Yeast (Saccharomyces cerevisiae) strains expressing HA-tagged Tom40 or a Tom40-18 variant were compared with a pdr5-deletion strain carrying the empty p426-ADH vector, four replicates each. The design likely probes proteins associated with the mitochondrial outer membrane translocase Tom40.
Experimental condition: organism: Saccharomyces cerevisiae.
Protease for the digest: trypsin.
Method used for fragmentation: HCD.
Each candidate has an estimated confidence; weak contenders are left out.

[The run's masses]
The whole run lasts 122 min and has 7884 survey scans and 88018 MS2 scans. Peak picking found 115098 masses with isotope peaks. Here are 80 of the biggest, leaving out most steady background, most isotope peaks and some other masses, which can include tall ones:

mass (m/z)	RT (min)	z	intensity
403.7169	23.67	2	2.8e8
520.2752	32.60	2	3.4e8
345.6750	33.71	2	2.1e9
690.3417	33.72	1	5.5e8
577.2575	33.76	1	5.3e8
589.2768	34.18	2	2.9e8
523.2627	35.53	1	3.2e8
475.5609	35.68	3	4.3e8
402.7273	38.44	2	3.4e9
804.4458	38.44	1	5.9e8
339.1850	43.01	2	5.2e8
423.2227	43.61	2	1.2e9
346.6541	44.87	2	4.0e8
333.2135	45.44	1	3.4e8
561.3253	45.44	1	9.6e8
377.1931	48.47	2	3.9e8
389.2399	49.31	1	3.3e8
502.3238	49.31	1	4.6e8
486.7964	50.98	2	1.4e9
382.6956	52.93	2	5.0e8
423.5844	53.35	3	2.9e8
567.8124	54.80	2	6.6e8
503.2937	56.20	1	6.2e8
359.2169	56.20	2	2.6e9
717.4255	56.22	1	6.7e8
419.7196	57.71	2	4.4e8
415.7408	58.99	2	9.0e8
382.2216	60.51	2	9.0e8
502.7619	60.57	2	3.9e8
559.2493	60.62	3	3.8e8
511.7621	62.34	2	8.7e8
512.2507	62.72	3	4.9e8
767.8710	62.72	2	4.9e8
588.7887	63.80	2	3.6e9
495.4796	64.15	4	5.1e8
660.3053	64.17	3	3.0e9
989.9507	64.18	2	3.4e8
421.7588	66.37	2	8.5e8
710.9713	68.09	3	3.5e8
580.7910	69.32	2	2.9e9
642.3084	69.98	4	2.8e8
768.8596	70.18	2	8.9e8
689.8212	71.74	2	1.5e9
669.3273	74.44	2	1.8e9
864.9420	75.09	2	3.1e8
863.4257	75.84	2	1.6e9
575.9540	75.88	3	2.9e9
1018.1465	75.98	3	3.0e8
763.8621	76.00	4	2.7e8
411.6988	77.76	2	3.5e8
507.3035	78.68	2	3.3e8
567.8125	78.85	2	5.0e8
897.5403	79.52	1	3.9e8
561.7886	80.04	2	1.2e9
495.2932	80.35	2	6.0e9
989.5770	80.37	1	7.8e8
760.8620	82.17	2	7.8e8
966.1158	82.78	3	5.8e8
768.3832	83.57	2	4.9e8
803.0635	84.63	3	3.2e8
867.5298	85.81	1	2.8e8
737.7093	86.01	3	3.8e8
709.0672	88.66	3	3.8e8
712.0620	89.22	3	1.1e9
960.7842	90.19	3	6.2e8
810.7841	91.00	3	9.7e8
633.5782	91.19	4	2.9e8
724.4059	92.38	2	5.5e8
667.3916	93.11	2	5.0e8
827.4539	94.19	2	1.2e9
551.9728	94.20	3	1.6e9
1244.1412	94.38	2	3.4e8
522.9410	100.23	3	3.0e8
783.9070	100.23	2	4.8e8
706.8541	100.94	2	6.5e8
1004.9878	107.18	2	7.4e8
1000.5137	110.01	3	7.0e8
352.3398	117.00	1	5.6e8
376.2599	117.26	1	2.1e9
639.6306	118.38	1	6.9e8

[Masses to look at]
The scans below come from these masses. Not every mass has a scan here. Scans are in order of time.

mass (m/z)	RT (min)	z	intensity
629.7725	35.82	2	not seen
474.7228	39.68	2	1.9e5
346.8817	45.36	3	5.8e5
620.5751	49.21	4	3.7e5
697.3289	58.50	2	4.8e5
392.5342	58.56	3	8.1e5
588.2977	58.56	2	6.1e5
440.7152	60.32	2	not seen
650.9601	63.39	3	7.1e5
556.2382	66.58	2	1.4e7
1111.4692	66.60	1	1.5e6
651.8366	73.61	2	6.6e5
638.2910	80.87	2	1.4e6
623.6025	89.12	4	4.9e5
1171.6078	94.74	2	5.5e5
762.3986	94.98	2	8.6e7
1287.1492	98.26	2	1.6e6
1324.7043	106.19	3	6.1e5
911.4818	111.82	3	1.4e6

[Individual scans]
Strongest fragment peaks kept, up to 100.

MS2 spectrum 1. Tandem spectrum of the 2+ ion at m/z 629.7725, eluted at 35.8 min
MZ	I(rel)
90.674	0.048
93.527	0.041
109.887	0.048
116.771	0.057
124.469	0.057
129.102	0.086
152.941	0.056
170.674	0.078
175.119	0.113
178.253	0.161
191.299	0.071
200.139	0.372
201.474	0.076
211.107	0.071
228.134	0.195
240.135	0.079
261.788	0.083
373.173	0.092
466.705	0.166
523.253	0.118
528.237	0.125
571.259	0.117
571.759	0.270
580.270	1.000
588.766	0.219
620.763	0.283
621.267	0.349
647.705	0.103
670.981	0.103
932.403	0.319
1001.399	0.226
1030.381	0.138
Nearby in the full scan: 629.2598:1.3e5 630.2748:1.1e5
Labelled peaks:
* 175.119 = y_1 +R
* 1001.399 = y_8
* 373.173 = b_3 +EKD
* 240.135 = b_2-H2O
* 620.763 = parent-H2O++
* 621.267 = parent-NH3++
Assignment: EKDTENM[Oxidation]GYR
Match confidence: strong, 90%
Other candidates: none found

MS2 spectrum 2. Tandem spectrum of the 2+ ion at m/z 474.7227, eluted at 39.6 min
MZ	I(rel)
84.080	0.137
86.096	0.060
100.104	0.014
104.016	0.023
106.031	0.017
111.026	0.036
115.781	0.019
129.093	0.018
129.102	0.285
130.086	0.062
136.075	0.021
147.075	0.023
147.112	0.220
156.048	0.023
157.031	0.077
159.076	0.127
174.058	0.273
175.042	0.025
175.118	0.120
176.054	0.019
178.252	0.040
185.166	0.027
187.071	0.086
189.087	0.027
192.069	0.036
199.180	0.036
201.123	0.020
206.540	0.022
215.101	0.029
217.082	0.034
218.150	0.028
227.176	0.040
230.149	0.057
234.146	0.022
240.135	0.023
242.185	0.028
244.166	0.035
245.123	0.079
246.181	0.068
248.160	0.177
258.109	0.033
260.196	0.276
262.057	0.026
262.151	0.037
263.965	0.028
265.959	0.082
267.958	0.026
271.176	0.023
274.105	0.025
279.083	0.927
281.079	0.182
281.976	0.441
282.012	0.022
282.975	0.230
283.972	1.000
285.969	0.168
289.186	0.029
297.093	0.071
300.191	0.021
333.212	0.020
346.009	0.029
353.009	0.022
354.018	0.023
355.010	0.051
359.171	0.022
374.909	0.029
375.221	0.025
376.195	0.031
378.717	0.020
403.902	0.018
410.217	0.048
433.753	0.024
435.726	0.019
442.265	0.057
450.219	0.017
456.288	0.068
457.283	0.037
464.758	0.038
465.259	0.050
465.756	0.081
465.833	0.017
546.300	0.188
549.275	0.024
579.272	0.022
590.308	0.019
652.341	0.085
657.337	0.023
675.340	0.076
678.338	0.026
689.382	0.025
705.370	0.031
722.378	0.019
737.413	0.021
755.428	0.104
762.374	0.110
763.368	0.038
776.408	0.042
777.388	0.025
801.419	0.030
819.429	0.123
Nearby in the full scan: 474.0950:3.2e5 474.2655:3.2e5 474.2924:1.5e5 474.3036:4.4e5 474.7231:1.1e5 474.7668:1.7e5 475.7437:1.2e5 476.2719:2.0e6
Labelled peaks:
* 175.118 = y_1 +R
* 262.151 = y_2 +S
* 376.195 = y_3 +N
* 546.300 = y_5 +AV
* 675.340 = y_6 +E
* 762.374 = y_7 +S
* 187.071 = b_2 +DA
* 274.105 = b_3 +S
* 245.123 = y_2-NH3
* 359.171 = y_3-NH3
* 657.337 = y_6-H2O
* 159.076 = a_2
Assignment: DASEAVNSR
Match confidence: strong, 90%
Other candidates: none found

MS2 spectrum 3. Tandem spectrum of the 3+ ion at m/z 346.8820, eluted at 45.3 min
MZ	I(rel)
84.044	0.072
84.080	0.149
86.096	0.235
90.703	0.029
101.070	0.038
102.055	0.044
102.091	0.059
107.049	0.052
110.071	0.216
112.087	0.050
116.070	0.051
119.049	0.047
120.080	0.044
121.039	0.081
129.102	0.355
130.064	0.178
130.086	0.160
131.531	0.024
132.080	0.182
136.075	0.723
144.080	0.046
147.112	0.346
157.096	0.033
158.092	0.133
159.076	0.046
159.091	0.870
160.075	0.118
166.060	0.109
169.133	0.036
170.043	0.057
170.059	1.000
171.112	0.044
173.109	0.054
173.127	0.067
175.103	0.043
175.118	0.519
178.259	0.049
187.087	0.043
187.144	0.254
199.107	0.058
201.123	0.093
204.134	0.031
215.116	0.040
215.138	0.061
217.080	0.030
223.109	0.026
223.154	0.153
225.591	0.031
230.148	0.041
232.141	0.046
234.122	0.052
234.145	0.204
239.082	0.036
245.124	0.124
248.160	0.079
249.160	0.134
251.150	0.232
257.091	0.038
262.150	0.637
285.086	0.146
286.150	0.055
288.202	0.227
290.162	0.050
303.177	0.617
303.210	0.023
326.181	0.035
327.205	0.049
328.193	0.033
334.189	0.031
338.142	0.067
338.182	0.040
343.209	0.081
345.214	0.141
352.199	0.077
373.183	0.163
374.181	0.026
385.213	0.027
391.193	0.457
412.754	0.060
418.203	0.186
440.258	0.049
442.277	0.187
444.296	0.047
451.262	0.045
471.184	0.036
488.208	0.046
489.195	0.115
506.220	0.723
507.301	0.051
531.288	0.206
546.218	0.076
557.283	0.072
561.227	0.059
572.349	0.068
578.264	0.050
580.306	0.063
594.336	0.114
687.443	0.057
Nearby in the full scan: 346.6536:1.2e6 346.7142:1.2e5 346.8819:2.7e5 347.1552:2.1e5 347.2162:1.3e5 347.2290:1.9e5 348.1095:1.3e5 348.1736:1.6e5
Labelled peaks:
* 147.112 = y_1 +K
* 248.160 = y_2 +T
* 345.214 = y_3 +P
* 173.109 = y_3++
* 687.443 = y_6 +LTK
* 412.754 = y_7++ +H
* 215.138 = b_2 +TI
* 352.199 = b_3 +H
* 129.102 = y_1-H2O
* 130.086 = y_1-NH3
* 230.148 = y_2-H2O
* 116.070 = y_2-NH3++
* 327.205 = y_3-H2O
* 334.189 = b_3-H2O
* 187.144 = a_2
* 84.080 = imm(K-NH3)
* 86.096 = imm(L/I)
* 110.071 = imm(H)
Assignment: TIHLTKPTK
Match confidence: strong, 90%
Other candidates: none found

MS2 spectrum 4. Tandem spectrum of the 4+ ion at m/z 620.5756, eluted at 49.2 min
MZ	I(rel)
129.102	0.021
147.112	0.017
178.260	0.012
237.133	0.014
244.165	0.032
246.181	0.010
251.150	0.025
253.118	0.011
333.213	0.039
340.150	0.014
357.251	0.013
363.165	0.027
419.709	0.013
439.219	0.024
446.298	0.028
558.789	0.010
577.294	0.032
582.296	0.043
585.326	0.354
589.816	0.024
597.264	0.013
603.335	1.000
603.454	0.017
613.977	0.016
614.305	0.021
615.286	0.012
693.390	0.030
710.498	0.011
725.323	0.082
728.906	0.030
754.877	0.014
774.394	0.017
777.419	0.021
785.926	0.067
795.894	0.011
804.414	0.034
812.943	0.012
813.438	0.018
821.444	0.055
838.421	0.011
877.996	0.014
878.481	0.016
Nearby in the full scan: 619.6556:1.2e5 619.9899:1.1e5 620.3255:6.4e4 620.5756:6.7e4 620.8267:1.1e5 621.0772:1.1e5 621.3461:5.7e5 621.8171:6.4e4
Labelled peaks:
* 147.112 = y_1 +K
* 357.251 = y_3 +PL
* 710.498 = y_6 +KPK
* 693.390 = y_12++
* 728.906 = y_13++ +A
* 785.926 = y_14++ +N
* 821.444 = y_15++ +A
* 877.996 = y_16++ +L
* 237.133 = b_2 +VH
* 597.264 = b_6
* 725.323 = b_7 +Q
* 363.165 = b_7++
* 838.421 = b_8 +L
* 419.709 = b_8++
* 129.102 = y_1-H2O
* 777.419 = y_14-NH3++
* 812.943 = y_15-NH3++
* 813.438 = y_15-NH3++ isotope
Assignment: VHSGSEQLANASEDTKDKPKPLK
Match confidence: strong, 90%
Other candidates: none found

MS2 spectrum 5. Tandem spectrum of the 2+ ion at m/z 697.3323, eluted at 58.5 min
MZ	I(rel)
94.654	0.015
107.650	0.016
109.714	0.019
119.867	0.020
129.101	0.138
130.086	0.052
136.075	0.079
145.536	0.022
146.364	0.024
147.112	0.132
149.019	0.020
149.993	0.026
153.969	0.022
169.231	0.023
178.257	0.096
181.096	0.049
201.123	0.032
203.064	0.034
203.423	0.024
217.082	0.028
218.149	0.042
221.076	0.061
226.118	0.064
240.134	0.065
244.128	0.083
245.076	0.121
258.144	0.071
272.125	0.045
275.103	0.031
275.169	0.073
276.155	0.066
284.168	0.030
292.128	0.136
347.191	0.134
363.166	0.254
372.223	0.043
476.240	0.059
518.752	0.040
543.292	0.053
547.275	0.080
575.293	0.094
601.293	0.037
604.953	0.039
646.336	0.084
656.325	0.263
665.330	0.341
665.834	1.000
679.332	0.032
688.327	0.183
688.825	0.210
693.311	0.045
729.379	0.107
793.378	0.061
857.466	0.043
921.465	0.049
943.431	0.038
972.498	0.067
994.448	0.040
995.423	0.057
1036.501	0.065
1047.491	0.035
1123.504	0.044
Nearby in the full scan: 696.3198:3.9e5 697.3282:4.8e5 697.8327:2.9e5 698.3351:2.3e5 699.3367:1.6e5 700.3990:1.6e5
Labelled peaks:
* 147.112 = y_1 +K
* 276.155 = y_2 +E
* 347.191 = y_3 +A
* 476.240 = y_4 +E
* 547.275 = y_5 +A
* 646.336 = y_6 +V
* 793.378 = y_7 +M[Oxidation]
* 921.465 = y_8 +K
* 1036.501 = y_9 +D
* 518.752 = y_9++
* 575.293 = y_10++ +I
* 245.076 = b_2 +ED
* 601.293 = b_5 +IDK
* 129.101 = y_1-H2O
* 130.086 = y_1-NH3
* 258.144 = y_2-H2O
* 729.379 = y_7-CH4SO
* 972.498 = y_9-CH4SO
* 543.292 = y_10-CH4SO++
* 217.082 = a_2
* 665.330 = parent-CH4SO++
* 688.327 = parent-H2O++
* 688.825 = parent-NH3++
* 272.125 = int(AEA)
Assignment: EDIDKM[Oxidation]VAEAEK
Match confidence: very strong, 99%
Other candidates: none found

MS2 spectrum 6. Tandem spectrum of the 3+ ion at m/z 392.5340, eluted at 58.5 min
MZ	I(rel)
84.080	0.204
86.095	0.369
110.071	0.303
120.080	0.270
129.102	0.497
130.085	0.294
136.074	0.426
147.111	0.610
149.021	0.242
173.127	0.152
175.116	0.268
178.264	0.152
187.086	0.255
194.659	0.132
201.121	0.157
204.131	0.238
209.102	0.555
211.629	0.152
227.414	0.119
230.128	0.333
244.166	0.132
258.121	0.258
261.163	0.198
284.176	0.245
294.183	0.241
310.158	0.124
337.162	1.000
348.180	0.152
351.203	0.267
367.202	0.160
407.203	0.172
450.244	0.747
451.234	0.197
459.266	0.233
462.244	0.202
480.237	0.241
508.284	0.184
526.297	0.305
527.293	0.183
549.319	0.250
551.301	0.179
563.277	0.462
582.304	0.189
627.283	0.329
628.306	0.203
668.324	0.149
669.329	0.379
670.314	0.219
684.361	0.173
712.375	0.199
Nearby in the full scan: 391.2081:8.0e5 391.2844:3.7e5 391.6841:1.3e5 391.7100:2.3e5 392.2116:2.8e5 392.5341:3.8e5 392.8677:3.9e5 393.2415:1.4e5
Labelled peaks:
* 147.111 = y_1 +K
* 294.183 = y_2 +F
* 351.203 = y_3 +G
* 480.237 = y_4 +E
* 627.283 = y_5 +M[Oxidation]
* 209.102 = b_2 +AH
* 337.162 = b_3 +Q
* 450.244 = b_4 +L
* 549.319 = b_5 +V
* 129.102 = y_1-H2O
* 130.085 = y_1-NH3
* 462.244 = y_4-H2O
* 84.080 = imm(K-NH3)
* 86.095 = imm(L/I)
* 110.071 = imm(H)
* 120.080 = imm(F)
Assignment: AHQLVM[Oxidation]EGFK
Match confidence: very strong, 99%
Other candidates: none found

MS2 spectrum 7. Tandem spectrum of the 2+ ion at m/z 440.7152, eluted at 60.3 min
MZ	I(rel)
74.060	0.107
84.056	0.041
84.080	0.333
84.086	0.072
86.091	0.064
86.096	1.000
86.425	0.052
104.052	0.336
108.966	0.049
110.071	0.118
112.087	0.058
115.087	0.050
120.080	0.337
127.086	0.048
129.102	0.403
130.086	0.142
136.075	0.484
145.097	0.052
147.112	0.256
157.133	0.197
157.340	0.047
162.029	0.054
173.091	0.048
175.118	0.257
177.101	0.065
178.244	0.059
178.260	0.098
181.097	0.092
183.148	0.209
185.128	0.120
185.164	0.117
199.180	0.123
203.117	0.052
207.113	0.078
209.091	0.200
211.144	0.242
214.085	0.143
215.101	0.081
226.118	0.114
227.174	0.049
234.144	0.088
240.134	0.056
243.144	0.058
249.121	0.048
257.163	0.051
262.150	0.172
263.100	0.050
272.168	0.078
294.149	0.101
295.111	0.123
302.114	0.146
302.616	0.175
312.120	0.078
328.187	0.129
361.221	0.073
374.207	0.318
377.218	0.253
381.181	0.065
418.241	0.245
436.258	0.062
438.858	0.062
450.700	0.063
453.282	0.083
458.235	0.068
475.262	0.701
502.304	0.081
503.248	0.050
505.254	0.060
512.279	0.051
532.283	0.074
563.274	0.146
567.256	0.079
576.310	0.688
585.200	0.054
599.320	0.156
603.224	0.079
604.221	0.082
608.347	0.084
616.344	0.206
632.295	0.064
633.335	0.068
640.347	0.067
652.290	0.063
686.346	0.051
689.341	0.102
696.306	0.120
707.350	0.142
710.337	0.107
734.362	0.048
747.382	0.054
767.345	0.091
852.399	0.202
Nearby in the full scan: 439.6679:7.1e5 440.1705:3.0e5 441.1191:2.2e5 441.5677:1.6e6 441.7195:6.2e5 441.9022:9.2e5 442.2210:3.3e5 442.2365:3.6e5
Labelled peaks:
* 147.112 = y_1 +K
* 234.144 = y_2 +S
* 381.181 = y_3 +M[Oxidation]
* 567.256 = y_4 +W
* 696.306 = y_5 +E
* 767.345 = y_6 +A
* 185.128 = b_2 +LA
* 129.102 = y_1-H2O
* 130.086 = y_1-NH3
* 157.133 = a_2
* 84.080 = imm(K-NH3)
* 86.096 = imm(L/I)
* 104.052 = imm(M)
Assignment: LAEWM[Oxidation]SK
Match confidence: strong, 95%
Other candidates: none found

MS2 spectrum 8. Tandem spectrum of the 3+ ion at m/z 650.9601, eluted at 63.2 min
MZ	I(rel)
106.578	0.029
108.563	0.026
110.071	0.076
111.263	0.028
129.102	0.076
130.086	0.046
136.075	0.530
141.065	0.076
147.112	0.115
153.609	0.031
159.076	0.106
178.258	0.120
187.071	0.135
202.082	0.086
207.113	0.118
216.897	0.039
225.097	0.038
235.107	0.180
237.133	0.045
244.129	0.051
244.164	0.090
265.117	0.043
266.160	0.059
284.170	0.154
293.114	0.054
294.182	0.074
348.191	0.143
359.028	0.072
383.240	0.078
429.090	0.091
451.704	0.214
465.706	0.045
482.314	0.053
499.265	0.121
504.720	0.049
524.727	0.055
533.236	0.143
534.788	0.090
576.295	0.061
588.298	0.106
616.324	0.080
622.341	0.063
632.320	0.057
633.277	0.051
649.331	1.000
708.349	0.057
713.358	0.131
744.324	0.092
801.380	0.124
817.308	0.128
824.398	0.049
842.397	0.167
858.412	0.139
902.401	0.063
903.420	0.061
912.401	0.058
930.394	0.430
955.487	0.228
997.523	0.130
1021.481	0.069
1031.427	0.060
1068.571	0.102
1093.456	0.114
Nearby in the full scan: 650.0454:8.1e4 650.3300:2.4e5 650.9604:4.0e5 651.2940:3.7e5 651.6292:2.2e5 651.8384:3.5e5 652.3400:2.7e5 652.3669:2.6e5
Labelled peaks: no assignments
Assignment: no peptide assigned
Seems to contain ions of: AYIIEHSINDK (2+), giving y_1 147.112, b_2 235.107, b_3 348.191, y_5 576.295, y_6 713.358, y_7 842.397, y_8 955.487, y_9 1068.571

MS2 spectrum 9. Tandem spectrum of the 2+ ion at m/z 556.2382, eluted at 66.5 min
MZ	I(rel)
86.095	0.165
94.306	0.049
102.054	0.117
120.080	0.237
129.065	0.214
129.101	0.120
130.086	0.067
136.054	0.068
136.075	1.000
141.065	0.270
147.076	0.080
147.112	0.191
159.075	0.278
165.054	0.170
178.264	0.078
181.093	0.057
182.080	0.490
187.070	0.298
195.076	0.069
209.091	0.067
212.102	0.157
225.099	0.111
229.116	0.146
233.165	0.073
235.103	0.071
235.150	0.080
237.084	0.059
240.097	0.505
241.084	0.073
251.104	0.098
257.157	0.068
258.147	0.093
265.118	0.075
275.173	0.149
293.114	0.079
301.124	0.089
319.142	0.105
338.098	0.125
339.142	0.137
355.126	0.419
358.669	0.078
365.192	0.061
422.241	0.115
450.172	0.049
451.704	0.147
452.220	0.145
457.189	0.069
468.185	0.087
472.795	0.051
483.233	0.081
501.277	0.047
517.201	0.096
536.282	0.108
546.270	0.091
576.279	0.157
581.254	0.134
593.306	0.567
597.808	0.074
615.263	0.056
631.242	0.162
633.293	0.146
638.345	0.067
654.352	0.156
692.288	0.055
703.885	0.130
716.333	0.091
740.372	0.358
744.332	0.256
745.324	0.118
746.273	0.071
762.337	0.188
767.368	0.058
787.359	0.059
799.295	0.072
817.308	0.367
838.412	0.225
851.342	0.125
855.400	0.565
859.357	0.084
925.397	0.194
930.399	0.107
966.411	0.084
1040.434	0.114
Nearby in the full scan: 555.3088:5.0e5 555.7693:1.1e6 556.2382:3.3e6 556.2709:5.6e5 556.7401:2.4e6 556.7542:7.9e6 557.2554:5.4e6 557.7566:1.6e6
Labelled peaks:
* 182.080 = y_1 +Y
* 546.270 = y_4 +HNL
* 633.293 = y_5 +S
* 762.337 = y_6 +E
* 925.397 = y_7 +Y
* 1040.434 = y_8 +D
* 187.070 = b_2 +AD
* 817.308 = b_7
* 930.399 = b_8 +L
* 744.332 = y_6-H2O
* 745.324 = y_6-NH3
* 799.295 = b_7-H2O
* 457.189 = b_8-NH3++
* 159.075 = a_2
* 339.142 = int(SHN)
* 365.192 = int(HNL)
* 452.220 = int(SHNL)
* 468.185 = int(ESHN)
* 517.201 = int(YESH)
* 86.095 = imm(L/I)
* 102.054 = imm(E)
* 136.075 = imm(Y)
Assignment: ADYESHNLY
Match confidence: very strong, 99%
Other candidates: none found

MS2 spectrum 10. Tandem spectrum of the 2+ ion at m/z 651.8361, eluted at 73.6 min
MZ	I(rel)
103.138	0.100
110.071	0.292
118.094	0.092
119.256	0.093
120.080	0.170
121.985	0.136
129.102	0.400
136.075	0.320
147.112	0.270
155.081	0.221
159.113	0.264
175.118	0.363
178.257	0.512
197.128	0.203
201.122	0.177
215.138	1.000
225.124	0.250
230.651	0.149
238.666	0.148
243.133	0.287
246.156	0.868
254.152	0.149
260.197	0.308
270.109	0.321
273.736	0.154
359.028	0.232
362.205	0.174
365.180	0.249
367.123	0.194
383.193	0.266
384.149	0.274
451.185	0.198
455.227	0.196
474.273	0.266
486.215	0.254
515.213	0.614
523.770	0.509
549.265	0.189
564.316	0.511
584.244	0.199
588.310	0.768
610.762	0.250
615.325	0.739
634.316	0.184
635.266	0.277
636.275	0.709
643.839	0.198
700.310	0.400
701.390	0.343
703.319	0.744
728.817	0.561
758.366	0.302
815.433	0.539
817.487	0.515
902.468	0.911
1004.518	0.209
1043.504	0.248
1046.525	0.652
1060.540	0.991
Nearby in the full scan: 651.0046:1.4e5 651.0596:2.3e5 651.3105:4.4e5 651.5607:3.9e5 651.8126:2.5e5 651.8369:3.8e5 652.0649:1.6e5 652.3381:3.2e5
Labelled peaks:
* 175.118 = y_1 +R
* 246.156 = y_2 +A
* 474.273 = y_4 +LD
* 588.310 = y_5 +N
* 701.390 = y_6 +L
* 815.433 = y_7 +N
* 902.468 = y_8 +S
* 1060.540 = y_10 +GT
* 243.133 = b_2 +EL
* 1043.504 = y_10-NH3
* 225.124 = b_2-H2O
* 383.193 = b_4-H2O
* 215.138 = a_2
Assignment: ELGTSNLNLDAR
Match confidence: very strong, 99%
Other candidates: none found

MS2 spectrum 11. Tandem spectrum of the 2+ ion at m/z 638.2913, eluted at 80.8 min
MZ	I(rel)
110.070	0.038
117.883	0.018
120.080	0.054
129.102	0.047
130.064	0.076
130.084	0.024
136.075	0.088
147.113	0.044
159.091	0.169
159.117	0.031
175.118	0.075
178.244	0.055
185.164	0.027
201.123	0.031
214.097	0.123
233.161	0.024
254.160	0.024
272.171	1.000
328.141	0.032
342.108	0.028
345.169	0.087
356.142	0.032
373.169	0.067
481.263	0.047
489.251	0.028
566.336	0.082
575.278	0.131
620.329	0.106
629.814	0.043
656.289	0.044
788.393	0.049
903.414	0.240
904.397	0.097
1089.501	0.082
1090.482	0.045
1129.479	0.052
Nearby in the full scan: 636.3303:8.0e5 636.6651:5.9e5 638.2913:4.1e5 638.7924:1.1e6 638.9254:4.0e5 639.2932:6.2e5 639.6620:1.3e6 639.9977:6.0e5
Labelled peaks:
* 175.118 = y_1 +R
* 272.171 = y_2 +P
* 575.278 = y_5 +STD
* 788.393 = y_7 +NV
* 903.414 = y_8 +D
* 1089.501 = y_9 +W
* 373.169 = b_2 +WW
* 254.160 = y_2-H2O
* 345.169 = a_2
* 159.091 = imm(W)
Assignment: WWDNVSTDPR
Match confidence: very strong, 99%
Other candidates: none found

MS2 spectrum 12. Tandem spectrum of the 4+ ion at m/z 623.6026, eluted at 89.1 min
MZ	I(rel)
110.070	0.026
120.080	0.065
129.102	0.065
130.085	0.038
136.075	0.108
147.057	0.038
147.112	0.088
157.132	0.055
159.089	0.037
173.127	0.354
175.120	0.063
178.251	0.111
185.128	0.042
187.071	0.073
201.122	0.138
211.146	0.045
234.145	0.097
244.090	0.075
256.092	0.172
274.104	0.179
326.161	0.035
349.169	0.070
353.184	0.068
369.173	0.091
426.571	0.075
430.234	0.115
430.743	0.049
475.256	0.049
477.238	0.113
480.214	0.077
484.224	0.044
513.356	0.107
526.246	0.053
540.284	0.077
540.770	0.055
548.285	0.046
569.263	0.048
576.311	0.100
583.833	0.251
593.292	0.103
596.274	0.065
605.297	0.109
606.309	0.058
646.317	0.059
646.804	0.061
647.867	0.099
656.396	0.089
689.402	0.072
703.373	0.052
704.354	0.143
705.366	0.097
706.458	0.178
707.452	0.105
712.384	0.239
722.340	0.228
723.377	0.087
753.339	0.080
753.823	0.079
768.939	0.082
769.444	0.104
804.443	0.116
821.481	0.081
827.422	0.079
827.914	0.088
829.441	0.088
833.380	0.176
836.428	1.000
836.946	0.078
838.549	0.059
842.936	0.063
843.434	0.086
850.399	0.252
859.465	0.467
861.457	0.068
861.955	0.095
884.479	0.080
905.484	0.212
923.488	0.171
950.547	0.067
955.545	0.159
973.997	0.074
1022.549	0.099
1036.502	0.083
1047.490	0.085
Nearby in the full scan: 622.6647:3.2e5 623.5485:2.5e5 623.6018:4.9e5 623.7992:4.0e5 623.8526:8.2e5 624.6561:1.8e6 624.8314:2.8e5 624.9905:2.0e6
Labelled peaks:
* 175.120 = y_1 +R
* 513.356 = y_4 +KPL
* 583.833 = y_10++
* 647.867 = y_11++ +Q
* 712.384 = y_12++ +E
* 475.256 = y_12+++
* 768.939 = y_13++ +I
* 804.443 = y_14++ +A
* 861.955 = y_15++ +D
* 656.396 = b_6
* 955.545 = b_9 +IDA
* 703.373 = b_13-NH3++
* 769.444 = y_13++ isotope
Assignment: KTLLEAIDAIEQPSRPTDKPLR
Match confidence: strong, 90%
Other candidates: none found

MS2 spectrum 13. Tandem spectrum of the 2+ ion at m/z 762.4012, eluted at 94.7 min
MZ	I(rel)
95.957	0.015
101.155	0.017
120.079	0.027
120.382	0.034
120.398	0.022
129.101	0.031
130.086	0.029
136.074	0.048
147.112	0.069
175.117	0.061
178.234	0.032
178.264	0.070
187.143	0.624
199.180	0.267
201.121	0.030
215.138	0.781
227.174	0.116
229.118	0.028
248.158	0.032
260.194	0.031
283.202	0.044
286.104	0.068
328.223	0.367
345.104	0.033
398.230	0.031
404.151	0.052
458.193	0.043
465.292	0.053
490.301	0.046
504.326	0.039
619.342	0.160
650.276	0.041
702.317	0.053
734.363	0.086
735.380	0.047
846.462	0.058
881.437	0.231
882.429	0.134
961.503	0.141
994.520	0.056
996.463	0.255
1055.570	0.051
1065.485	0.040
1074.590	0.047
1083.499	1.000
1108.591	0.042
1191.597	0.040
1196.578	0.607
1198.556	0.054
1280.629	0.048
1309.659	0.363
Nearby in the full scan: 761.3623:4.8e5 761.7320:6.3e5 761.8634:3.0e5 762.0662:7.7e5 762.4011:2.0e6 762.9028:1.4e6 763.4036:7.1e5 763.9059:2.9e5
Labelled peaks:
* 175.117 = y_1 +R
* 490.301 = y_4 +TIT
* 619.342 = y_5 +E
* 734.363 = y_6 +D
* 881.437 = y_7 +F
* 996.463 = y_8 +D
* 1083.499 = y_9 +S
* 1196.578 = y_10 +I
* 1309.659 = y_11 +I
* 215.138 = b_2 +TI
* 328.223 = b_3 +I
* 1065.485 = y_9-H2O
* 187.143 = a_2
* 199.180 = int(II-CO)
* 201.121 = int(IS)
* 227.174 = int(II)
* 120.079 = imm(F)
Assignment: TIIISDFDETITR
Match confidence: very strong, 99%
Other candidates: none found

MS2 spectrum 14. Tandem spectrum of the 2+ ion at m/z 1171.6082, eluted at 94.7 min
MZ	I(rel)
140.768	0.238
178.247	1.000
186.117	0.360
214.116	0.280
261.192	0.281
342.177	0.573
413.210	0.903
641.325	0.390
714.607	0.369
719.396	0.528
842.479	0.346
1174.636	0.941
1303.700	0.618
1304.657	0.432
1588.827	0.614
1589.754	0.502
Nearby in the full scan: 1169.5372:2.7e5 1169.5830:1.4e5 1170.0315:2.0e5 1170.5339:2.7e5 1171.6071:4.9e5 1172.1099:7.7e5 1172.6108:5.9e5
Labelled peaks:
* 719.396 = y_7
* 1174.636 = y_12
* 1303.700 = y_13 +E
* 1588.827 = y_16 +GDI
* 214.116 = b_2 +NV
* 342.177 = b_3 +Q
* 413.210 = b_4 +A
* 641.325 = b_6 +ID
Assignment: NVQAIDLGDIEPTSAVATGIETK
Match confidence: strong, 90%
Other candidates: none found

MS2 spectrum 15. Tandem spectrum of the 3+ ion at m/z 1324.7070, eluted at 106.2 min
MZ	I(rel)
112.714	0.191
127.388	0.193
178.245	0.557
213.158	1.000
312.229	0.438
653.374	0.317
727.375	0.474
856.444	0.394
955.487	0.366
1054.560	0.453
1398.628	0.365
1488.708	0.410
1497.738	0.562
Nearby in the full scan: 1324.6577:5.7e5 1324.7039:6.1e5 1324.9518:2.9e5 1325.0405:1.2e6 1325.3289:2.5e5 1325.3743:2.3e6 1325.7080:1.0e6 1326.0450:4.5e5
Labelled peaks:
* 727.375 = y_6
* 856.444 = y_7 +E
* 955.487 = y_8 +V
* 1054.560 = y_9 +V
* 1497.738 = y_13
* 213.158 = b_2 +VL
* 312.229 = b_3 +V
Assignment: VLVVGAGGLGC[+71.0371]PALPYLAGAGVGQIGIVDNDVVETSNLHR
Match confidence: weak, 60%
Other candidates: none found

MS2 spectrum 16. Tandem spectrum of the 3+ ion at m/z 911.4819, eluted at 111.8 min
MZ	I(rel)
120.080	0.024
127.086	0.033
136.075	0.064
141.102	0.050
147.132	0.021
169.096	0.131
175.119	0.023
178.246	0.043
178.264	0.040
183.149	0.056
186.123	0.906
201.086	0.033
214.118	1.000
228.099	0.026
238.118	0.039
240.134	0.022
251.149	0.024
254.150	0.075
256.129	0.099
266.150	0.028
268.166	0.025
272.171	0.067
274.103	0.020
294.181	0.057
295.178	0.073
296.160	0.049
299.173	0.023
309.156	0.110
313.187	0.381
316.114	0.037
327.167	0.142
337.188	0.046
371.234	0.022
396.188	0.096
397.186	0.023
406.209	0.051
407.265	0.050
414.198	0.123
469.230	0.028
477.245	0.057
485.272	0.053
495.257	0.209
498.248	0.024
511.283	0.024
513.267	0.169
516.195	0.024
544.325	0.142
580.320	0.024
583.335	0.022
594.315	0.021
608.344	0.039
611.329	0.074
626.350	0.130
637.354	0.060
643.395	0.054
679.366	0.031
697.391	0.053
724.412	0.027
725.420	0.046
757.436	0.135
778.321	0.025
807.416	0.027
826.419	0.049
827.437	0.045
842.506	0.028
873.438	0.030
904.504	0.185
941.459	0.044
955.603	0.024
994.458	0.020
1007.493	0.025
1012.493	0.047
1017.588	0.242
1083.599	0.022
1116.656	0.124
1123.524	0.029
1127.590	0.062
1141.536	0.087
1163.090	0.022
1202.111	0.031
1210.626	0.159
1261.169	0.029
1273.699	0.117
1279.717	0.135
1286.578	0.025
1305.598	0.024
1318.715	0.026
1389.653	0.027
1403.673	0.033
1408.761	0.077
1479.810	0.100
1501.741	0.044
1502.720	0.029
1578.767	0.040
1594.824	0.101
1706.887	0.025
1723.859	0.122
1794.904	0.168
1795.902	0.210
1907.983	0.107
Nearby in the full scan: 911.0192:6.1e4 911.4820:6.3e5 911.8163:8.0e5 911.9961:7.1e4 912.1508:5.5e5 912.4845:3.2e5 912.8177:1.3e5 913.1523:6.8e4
Labelled peaks:
* 294.181 = y_2 +FK
* 407.265 = y_3 +L
* 544.325 = y_4 +H
* 643.395 = y_5 +V
* 757.436 = y_6 +N
* 904.504 = y_7 +F
* 1017.588 = y_8 +L
* 1116.656 = y_9 +V
* 1279.717 = y_10 +Y
* 1408.761 = y_11 +E
* 1479.810 = y_12 +A
* 1594.824 = y_13 +D
* 1723.859 = y_14 +E
* 1794.904 = y_15 +A
* 1907.983 = y_16 +I
* 1210.626 = y_22++
* 807.416 = y_22+++
* 214.118 = b_2 +NV
* 313.187 = b_3 +V
* 1202.111 = y_22-NH3++
* 295.178 = b_3-H2O
* 296.160 = b_3-NH3
* 186.123 = a_2
* 141.102 = int(PA-CO)
* 169.096 = int(PA)
* 201.086 = int(AE)
* 238.118 = int(PAS-H2O)
* 251.149 = int(HL)
* 256.129 = int(PAS)
* 268.166 = int(VPA)
* 316.114 = int(AED)
* 327.167 = int(PASA)
* 414.198 = int(PASAS)
* 498.248 = int(FNVH)
* 513.267 = int(PASASV)
* 120.080 = imm(F)
* 136.075 = imm(Y)
* 1795.902 = y_15 isotope
Assignment: NVVPASASVIAEDAEYVLFNVHLFK
Match confidence: very strong, 99%
Other candidates: none found

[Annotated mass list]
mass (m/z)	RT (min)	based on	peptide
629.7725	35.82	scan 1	EKDTENM[Oxidation]GYR
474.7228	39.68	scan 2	DASEAVNSR
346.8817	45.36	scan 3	TIHLTKPTK
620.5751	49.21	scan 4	VHSGSEQLANASEDTKDKPKPLK
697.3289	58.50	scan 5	EDIDKM[Oxidation]VAEAEK
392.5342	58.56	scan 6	AHQLVM[Oxidation]EGFK
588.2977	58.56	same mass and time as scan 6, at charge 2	AHQLVM[Oxidation]EGFK
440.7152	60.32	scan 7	LAEWM[Oxidation]SK
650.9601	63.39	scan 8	unlabelled
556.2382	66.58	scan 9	ADYESHNLY
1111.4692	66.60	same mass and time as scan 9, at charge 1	ADYESHNLY
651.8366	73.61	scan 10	ELGTSNLNLDAR
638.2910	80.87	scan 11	WWDNVSTDPR
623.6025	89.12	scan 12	KTLLEAIDAIEQPSRPTDKPLR
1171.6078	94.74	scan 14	NVQAIDLGDIEPTSAVATGIETK
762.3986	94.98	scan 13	TIIISDFDETITR
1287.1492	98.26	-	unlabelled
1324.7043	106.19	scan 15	VLVVGAGGLGC[+71.0371]PALPYLAGAGVGQIGIVDNDVVETSNLHR (uncertain)
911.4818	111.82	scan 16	NVVPASASVIAEDAEYVLFNVHLFK